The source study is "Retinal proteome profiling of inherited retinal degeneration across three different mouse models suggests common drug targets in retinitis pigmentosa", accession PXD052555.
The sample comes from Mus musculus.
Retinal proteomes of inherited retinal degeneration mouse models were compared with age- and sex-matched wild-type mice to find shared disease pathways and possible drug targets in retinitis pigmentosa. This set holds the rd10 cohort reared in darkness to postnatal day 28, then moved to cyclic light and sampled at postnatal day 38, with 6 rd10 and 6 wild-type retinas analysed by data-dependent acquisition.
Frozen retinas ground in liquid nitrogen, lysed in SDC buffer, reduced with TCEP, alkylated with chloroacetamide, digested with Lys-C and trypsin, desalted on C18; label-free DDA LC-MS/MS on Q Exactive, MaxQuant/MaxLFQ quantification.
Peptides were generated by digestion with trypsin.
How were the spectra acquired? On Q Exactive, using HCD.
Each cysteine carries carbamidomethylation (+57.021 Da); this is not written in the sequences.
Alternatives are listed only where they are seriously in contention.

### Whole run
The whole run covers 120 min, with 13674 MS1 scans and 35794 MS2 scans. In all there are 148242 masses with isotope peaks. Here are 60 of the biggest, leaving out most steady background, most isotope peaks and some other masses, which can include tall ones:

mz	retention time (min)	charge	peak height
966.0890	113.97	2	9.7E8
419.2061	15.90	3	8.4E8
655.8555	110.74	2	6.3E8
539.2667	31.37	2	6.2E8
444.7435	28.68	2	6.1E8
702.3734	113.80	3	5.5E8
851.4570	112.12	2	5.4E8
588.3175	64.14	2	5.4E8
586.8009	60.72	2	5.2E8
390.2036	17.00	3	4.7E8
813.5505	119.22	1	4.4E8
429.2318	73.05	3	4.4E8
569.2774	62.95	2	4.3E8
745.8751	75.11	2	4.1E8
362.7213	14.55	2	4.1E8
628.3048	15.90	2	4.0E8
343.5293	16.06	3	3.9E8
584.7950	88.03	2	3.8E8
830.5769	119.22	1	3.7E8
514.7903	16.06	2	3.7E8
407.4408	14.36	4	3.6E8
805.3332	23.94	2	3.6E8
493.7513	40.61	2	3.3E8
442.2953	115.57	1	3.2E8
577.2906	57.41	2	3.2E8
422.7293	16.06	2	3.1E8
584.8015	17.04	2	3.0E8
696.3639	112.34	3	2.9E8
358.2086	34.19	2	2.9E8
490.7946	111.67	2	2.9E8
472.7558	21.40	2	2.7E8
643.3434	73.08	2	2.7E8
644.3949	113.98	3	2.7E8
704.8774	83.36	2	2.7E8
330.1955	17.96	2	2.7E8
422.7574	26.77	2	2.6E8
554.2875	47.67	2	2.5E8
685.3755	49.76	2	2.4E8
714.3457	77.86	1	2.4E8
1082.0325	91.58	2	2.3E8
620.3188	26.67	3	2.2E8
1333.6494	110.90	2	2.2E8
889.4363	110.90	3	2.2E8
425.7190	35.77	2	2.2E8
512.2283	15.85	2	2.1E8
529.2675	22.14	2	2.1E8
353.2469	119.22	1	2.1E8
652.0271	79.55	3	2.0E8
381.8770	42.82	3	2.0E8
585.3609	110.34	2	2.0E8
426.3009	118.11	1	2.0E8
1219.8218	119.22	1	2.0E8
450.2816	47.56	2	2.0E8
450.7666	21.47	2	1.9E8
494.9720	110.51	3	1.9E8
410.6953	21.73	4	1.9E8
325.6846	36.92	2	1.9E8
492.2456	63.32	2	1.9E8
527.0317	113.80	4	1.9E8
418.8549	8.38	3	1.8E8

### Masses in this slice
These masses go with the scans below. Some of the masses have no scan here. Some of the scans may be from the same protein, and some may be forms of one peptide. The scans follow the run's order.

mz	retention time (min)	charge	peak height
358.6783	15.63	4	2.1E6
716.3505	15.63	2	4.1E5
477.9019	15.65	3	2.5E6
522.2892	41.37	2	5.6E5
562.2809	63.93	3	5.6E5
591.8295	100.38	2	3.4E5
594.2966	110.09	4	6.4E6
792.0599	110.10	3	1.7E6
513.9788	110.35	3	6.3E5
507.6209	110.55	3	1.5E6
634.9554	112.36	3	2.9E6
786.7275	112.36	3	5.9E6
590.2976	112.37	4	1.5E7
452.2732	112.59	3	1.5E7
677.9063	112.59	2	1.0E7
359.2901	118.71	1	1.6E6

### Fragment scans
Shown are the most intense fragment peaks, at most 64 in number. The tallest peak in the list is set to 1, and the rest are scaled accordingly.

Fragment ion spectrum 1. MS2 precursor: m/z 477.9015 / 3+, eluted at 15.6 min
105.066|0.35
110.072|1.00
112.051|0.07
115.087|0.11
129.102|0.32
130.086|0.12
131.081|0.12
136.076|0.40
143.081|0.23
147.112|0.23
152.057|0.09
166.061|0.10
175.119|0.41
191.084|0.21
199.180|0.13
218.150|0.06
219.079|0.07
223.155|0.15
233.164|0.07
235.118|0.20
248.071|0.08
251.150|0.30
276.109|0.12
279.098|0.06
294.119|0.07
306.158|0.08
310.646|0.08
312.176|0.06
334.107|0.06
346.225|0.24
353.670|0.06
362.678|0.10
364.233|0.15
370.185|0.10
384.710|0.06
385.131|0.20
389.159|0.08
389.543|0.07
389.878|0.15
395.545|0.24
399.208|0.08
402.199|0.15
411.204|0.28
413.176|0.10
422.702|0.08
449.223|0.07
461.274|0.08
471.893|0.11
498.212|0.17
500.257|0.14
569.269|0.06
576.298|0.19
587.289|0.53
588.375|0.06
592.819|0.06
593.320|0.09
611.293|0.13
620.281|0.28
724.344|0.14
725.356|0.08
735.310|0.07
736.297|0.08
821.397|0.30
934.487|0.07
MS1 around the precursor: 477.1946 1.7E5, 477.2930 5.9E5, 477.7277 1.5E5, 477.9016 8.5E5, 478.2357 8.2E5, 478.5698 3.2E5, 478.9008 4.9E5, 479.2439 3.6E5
What each peak is:
mz,ion
175.12,y1
312.18,y2
399.21,y3
500.26,y4
587.29,y5
724.34,y6
362.68,y6++
821.40,y7
411.20,y7++
934.49,y8
592.82,y10++
395.55,y10+++
248.07,b2
385.13,b3
498.21,b4
611.29,b5
569.27,y5-H2O
353.67,y6-H2O++
402.20,y7-H2O++
620.28,b11-H2O++
471.89,precursor-H2O+++
223.16,internal HL-CO
235.12,internal PH
251.15,internal HL
364.23,internal HLI
413.18,internal HSTS
110.07,imm(H)
593.32,y10++ isotope
Plausible peptides:
  SCHLIPHSTSHR [99%]
Source protein: Gamma-crystallin F (Crygf, Q9CXV3)

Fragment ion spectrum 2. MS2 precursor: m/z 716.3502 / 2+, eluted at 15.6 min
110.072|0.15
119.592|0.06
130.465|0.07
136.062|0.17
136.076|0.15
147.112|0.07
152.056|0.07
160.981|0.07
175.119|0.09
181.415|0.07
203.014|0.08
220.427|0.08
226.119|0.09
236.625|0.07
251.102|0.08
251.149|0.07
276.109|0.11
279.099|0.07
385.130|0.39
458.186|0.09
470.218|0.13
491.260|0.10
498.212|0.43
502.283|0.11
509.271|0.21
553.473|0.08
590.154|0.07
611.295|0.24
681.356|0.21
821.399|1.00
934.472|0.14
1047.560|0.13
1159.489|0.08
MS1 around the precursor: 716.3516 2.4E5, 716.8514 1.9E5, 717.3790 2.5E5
Same neutral mass as scan 1, in a different charge state and at about the same time. Recurring here: that scan's b3, b4, b5, y1, y7 and y8.
What each peak is:
mz,ion
175.12,y1
821.40,y7
934.47,y8
1047.56,y9
385.13,b3
498.21,b4
611.30,b5
470.22,a4
251.15,internal HL
110.07,imm(H)
Plausible peptides:
  SCHLIPHSTSHR [90%]
Source protein: Gamma-crystallin F (Crygf, Q9CXV3)

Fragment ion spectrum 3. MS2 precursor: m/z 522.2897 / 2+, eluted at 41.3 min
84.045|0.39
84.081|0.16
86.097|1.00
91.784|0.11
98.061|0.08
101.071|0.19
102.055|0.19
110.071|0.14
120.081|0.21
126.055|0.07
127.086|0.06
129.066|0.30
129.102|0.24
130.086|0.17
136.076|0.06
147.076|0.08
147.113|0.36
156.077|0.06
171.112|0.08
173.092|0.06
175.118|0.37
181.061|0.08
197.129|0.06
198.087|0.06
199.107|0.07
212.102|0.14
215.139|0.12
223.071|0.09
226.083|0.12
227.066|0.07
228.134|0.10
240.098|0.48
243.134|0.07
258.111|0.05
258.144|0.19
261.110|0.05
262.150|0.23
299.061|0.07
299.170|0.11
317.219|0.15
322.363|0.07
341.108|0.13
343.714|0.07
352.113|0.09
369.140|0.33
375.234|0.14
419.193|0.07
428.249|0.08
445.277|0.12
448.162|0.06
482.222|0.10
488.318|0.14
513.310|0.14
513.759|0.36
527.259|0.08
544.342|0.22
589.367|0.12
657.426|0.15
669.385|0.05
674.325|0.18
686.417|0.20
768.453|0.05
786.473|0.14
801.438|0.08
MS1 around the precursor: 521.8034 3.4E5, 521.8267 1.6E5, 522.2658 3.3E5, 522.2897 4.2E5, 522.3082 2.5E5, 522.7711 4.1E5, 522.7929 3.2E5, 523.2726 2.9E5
What each peak is:
mz,ion
147.11,y1
317.22,y3
445.28,y4
544.34,y5
657.43,y6
786.47,y7
258.11,b2
129.10,y1-H2O
130.09,y1-NH3
428.25,y4-NH3
768.45,y7-H2O
240.10,b2-H2O
369.14,b3-H2O
482.22,b4-H2O
102.06,a1
299.17,internal VQA
84.05,imm(E-H2O)
84.08,imm(K-NH3)
86.10,imm(L/I)
101.07,imm(Q)
Plausible peptides:
  EQELVQAVK [99%]
Source protein: Caskin-1 (Caskin1, Q6P9K8)
Apparently also in the isolation window: QDDPTLISR, 2+, precursor 522.77. Ions: y1 175.12, y2 262.15, y3 375.23, y4 488.32, y5 589.37, y6 686.42

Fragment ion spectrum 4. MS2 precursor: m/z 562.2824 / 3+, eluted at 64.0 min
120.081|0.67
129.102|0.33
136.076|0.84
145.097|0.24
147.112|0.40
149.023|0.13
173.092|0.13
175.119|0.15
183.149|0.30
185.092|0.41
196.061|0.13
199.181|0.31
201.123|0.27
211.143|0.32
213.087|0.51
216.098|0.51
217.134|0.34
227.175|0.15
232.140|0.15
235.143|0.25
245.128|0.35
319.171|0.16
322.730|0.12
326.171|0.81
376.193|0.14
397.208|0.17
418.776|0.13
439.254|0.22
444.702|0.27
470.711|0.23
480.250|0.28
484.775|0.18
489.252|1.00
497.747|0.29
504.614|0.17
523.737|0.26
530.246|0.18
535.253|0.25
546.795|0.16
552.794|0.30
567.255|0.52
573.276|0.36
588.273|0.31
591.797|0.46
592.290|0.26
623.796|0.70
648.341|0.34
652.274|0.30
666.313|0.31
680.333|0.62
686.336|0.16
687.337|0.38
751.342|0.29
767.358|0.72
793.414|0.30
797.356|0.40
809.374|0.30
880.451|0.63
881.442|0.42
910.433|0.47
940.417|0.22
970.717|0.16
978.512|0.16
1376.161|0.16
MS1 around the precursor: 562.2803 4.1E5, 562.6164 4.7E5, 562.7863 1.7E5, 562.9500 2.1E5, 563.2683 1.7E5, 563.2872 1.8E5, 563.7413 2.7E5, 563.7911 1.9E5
What each peak is:
mz,ion
175.12,y1
232.14,y2
319.17,y3
376.19,y4
652.27,y6
751.34,y7
444.70,y8++
523.74,y10++
567.26,y11++
623.80,y12++
680.33,y13++
213.09,b2
326.17,b3
439.25,b4
588.27,y6-CH4SO
687.34,y7-CH4SO
535.25,y11-CH4SO++
591.80,y12-CH4SO++
648.34,y13-CH4SO++
185.09,a2
Plausible peptides:
  DPLLLSGTHVM[+15.9949]EGSGR [99%]
Source protein: Plasma membrane calcium-transporting ATPase 1 (Atp2b1, G5E829)

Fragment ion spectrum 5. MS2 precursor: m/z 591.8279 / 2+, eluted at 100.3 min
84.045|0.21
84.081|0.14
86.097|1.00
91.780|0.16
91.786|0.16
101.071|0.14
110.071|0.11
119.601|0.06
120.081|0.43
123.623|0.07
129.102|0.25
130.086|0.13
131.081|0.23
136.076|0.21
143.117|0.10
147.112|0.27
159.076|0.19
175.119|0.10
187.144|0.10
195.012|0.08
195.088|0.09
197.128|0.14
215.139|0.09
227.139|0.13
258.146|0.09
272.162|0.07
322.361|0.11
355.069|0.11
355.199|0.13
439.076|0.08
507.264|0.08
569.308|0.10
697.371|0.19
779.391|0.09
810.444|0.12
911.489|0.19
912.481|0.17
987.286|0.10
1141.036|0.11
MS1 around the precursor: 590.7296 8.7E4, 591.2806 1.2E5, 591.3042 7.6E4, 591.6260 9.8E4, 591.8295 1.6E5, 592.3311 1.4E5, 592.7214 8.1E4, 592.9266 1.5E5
What each peak is:
mz,ion
147.11,y1
569.31,y4
697.37,y5
810.44,y6
911.49,y7
159.08,b2
272.16,b3
129.10,y1-H2O
130.09,y1-NH3
258.15,y2-NH3
355.20,b4-H2O
131.08,a2
187.14,internal LT-CO
197.13,internal LT-H2O
215.14,internal LT
84.05,imm(Q-NH3)
84.08,imm(K-NH3)
86.10,imm(L/I)
101.07,imm(Q)
120.08,imm(F)
Plausible peptides:
  SALTIQFFQK [99%]
Source protein: Ras-related protein M-Ras (Mras, O08989)

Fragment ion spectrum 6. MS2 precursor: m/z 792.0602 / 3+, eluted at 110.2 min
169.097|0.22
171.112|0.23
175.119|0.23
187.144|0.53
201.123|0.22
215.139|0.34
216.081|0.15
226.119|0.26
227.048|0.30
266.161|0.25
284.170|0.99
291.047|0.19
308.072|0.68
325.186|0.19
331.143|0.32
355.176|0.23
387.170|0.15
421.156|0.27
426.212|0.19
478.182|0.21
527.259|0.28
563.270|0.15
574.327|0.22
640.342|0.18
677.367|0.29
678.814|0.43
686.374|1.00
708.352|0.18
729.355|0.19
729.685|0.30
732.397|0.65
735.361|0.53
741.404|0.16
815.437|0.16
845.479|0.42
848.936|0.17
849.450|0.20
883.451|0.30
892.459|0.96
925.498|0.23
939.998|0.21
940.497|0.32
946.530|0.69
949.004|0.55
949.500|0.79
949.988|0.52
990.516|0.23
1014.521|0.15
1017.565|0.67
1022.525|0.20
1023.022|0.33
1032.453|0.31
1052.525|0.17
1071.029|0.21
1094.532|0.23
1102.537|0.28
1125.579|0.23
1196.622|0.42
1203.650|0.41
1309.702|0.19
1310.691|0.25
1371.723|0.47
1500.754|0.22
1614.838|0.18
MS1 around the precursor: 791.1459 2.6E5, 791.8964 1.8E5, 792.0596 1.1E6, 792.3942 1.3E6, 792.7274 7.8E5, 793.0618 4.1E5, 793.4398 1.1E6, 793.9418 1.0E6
What each peak is:
mz,ion
284.17,y2
925.50,y7
1125.58,y9
1196.62,y10
1309.70,y11
741.40,y13++
848.94,y15++
892.46,y16++
949.00,y17++
1022.53,y18++
1102.54,y19++
735.36,y19+++
171.11,b2
331.14,b3
478.18,b4
266.16,y2-H2O
732.40,y13-H2O++
883.45,y16-H2O++
940.00,y17-H2O++
940.50,y17-NH3++
990.52,y18-CH4SO++
387.17,internal EAW
421.16,internal CM[+15.9949]L
949.50,y17++ isotope
1023.02,y18++ isotope
Plausible peptides:
  AVCM[+15.9949]LSNTTAIAEAWARLDHK [99%]
Source protein: Tubulin alpha-1A chain (Tuba1a, P68369) (or a close relative)

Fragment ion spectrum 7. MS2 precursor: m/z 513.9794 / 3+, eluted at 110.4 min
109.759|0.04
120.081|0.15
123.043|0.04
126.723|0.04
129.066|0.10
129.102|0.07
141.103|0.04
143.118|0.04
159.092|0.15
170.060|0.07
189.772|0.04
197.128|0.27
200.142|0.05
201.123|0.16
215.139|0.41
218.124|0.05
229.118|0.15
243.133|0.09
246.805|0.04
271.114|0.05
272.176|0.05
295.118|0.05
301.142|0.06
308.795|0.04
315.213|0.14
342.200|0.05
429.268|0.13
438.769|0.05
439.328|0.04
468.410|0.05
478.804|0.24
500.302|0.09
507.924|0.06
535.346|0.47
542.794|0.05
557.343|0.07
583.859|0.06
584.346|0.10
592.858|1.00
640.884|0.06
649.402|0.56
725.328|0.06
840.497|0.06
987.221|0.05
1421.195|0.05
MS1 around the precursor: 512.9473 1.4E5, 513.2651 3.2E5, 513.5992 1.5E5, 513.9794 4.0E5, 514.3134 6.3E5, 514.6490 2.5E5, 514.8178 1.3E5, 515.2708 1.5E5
What each peak is: -
Plausible peptides: unknown

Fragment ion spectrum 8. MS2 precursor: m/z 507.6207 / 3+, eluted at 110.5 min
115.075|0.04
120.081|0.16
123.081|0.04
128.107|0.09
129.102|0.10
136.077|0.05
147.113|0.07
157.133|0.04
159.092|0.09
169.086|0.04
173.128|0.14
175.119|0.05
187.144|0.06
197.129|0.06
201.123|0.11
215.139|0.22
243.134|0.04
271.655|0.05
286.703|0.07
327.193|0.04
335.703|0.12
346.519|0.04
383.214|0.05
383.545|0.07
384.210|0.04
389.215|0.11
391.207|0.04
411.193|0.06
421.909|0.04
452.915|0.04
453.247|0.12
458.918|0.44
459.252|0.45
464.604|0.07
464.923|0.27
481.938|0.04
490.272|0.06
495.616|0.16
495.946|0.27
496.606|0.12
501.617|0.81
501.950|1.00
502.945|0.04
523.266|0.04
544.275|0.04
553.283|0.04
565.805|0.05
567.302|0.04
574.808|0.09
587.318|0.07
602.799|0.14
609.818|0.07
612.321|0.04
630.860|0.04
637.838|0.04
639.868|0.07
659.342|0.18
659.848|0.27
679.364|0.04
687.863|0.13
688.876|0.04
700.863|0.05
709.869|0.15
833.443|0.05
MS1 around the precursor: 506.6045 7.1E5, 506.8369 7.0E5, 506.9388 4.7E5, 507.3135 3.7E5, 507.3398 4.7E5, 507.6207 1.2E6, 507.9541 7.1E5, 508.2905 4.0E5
What each peak is: -
Plausible peptides: not identified

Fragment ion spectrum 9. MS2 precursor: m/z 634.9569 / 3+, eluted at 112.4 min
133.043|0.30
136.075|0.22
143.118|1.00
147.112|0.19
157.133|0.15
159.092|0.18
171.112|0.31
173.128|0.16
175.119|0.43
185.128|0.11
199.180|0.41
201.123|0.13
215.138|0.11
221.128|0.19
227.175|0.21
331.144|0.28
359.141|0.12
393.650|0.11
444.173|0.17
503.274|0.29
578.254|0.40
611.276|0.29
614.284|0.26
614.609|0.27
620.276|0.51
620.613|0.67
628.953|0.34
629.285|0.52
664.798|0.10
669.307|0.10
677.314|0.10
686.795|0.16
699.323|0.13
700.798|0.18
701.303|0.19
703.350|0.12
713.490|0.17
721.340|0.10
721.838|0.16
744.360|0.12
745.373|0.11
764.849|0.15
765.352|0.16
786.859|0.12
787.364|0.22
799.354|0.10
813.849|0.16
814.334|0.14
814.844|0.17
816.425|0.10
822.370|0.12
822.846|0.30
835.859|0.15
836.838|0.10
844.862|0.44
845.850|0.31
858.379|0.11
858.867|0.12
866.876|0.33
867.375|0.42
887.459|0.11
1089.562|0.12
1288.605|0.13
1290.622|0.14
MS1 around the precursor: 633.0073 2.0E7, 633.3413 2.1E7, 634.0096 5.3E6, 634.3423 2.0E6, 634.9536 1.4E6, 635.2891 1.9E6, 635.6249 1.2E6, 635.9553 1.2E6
What each peak is: -
Plausible peptides: none found

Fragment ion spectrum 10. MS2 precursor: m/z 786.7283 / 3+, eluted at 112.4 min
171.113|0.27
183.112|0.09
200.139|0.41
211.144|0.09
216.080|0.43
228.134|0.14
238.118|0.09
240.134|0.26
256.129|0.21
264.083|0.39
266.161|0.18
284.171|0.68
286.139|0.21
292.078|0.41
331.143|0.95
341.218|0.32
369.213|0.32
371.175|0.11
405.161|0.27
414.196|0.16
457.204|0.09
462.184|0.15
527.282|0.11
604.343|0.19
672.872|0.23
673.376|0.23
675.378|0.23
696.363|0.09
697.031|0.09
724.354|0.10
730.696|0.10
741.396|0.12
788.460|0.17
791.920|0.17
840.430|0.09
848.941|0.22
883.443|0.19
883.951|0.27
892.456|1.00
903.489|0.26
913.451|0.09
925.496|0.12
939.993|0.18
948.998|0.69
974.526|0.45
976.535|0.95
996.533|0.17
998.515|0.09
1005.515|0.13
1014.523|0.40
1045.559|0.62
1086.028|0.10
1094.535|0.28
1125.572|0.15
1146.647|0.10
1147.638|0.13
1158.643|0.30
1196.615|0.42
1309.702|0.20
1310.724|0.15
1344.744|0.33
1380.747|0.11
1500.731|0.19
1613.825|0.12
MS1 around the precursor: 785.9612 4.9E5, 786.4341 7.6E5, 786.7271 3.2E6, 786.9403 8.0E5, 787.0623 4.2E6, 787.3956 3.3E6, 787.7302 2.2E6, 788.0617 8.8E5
Compared with scan 6, this peptide measures about 16.00 Da lighter. Recurring here: that scan's y7, y9, y10, y11, y13++, y15++, y16++ and y17++. Moved by the same mass, divided by the ion's charge: scan 6's b4 to 462.18, y18++ to 1014.52, y19++ to 1094.54.
What each peak is:
mz,ion
284.17,y2
925.50,y7
996.53,y8
1125.57,y9
1196.62,y10
1309.70,y11
1380.75,y12
741.40,y13++
791.92,y14++
848.94,y15++
892.46,y16++
949.00,y17++
1014.52,y18++
1094.54,y19++
171.11,b2
331.14,b3
462.18,b4
266.16,y2-H2O
840.43,y15-NH3++
883.95,y16-NH3++
939.99,y17-H2O++
1005.52,y18-H2O++
1086.03,y19-NH3++
264.08,internal CM-CO
292.08,internal CM
405.16,internal CML
Plausible peptides:
  AVCMLSNTTAIAEAWARLDHK [99%]
Source protein: Tubulin alpha-1A chain (Tuba1a, P68369) (or a close relative)

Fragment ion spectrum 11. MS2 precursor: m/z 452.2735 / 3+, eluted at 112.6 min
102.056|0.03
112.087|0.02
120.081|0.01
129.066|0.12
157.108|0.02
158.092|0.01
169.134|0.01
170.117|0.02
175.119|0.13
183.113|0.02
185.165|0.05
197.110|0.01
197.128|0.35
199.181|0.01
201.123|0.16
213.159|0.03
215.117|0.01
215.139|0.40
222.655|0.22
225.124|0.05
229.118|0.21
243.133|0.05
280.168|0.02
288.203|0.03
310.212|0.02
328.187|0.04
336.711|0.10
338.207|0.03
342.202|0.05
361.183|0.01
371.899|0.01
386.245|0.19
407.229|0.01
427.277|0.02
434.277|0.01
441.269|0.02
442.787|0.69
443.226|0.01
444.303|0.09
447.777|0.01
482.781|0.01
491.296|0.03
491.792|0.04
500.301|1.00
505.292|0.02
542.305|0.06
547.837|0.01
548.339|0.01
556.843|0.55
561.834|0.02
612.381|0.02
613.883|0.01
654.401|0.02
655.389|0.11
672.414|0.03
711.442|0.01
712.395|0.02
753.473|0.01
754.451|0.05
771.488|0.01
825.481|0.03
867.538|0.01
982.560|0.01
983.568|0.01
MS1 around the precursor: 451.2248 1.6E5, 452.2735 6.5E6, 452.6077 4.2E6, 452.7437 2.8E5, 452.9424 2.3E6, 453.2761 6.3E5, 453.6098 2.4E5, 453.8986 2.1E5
What each peak is:
mz,ion
175.12,y1
288.20,y2
444.30,y3
222.66,y3++
280.17,y4++
672.41,y5
336.71,y5++
771.49,y6
386.25,y6++
442.79,y7++
500.30,y8++
556.84,y9++
243.13,b2
157.11,y1-H2O
158.09,y1-NH3
427.28,y3-NH3
542.31,y4-NH3
654.40,y5-H2O
655.39,y5-NH3
753.47,y6-H2O
754.45,y6-NH3
867.54,y7-NH3
434.28,y7-NH3++
982.56,y8-NH3
491.30,y8-H2O++
491.79,y8-NH3++
547.84,y9-H2O++
225.12,b2-H2O
338.21,b3-H2O
102.06,a1
215.14,a2
185.17,internal LV-CO
201.12,internal ID-CO
213.16,internal LV
229.12,internal ID
328.19,internal DLV
342.20,internal IID
441.27,internal IDLV
112.09,imm(R-NH3)
548.34,y9-H2O++ isotope
983.57,y8-NH3 isotope
Plausible peptides:
  EIIDLVLDRIR [99%]
Source protein: Tubulin alpha-1A chain (Tuba1a, P68369) (or a close relative)

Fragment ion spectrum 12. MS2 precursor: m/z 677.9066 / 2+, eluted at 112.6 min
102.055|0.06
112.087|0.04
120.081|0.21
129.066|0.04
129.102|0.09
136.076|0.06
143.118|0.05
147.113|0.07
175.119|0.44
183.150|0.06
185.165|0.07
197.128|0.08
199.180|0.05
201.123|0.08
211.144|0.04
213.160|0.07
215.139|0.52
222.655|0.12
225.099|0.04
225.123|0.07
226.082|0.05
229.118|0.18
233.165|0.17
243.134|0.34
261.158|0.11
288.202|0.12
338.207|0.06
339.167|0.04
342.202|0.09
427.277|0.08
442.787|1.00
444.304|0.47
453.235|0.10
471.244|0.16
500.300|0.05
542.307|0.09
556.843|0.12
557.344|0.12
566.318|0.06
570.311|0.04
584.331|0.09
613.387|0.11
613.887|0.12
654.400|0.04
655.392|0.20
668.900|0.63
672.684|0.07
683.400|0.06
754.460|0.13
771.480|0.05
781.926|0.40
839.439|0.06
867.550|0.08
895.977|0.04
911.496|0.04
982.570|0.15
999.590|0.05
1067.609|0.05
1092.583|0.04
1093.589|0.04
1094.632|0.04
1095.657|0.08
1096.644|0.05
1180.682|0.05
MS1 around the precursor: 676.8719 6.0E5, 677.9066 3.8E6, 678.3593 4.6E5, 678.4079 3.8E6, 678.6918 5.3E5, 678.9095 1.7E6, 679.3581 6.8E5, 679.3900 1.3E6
Same neutral mass as scan 11, at another charge and at about the same time. The peaks in common include that scan's b2, y1, y2, y3, y6, y7++, y8++ and y9++.
What each peak is:
mz,ion
175.12,y1
288.20,y2
444.30,y3
771.48,y6
442.79,y7++
999.59,y8
500.30,y8++
556.84,y9++
613.39,y10++
243.13,b2
471.24,b4
584.33,b5
683.40,b6
1067.61,b9
427.28,y3-NH3
542.31,y4-NH3
654.40,y5-H2O
655.39,y5-NH3
754.46,y6-NH3
982.57,y8-NH3
1095.66,y9-NH3
225.12,b2-H2O
338.21,b3-H2O
453.24,b4-H2O
566.32,b5-H2O
102.06,a1
215.14,a2
668.90,precursor-H2O++
185.17,internal LV-CO
201.12,internal ID-CO
213.16,internal LV
229.12,internal ID
342.20,internal IID
112.09,imm(R-NH3)
557.34,y9++ isotope
613.89,y10++ isotope
Plausible peptides:
  EIIDLVLDRIR [99%]
Source protein: Tubulin alpha-1A chain (Tuba1a, P68369) (or a close relative)

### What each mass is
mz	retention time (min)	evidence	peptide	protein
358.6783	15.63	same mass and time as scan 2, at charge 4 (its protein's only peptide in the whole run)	SCHLIPHSTSHR	Crygf (rests on one peptide)
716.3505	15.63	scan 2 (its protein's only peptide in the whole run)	SCHLIPHSTSHR	Crygf (rests on one peptide)
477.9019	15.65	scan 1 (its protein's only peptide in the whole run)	SCHLIPHSTSHR	Crygf (rests on one peptide)
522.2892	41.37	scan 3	EQELVQAVK	Caskin1
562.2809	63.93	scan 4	DPLLLSGTHVM[+15.9949]EGSGR	Atp2b1
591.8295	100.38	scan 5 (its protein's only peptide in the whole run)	SALTIQFFQK	Mras (rests on one peptide)
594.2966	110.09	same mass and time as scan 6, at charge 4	AVCM[+15.9949]LSNTTAIAEAWARLDHK	Tuba1a (or a close relative)
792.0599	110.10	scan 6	AVCM[+15.9949]LSNTTAIAEAWARLDHK	Tuba1a (or a close relative)
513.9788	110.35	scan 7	unknown	-
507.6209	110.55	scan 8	unknown	-
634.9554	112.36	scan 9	unknown	-
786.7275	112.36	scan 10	AVCMLSNTTAIAEAWARLDHK	Tuba1a (or a close relative)
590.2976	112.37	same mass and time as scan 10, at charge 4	AVCMLSNTTAIAEAWARLDHK	Tuba1a (or a close relative)
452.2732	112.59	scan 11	EIIDLVLDRIR	Tuba1a (or a close relative)
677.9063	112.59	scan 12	EIIDLVLDRIR	Tuba1a (or a close relative)
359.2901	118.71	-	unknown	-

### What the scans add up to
- Scans 6, 10, 11 and 12: 2 peptides of Tubulin alpha-1A chain (Tuba1a, P68369). These scans cover residues 113-123 and 374-394 of its 451 residues. Each could also come from a close relative.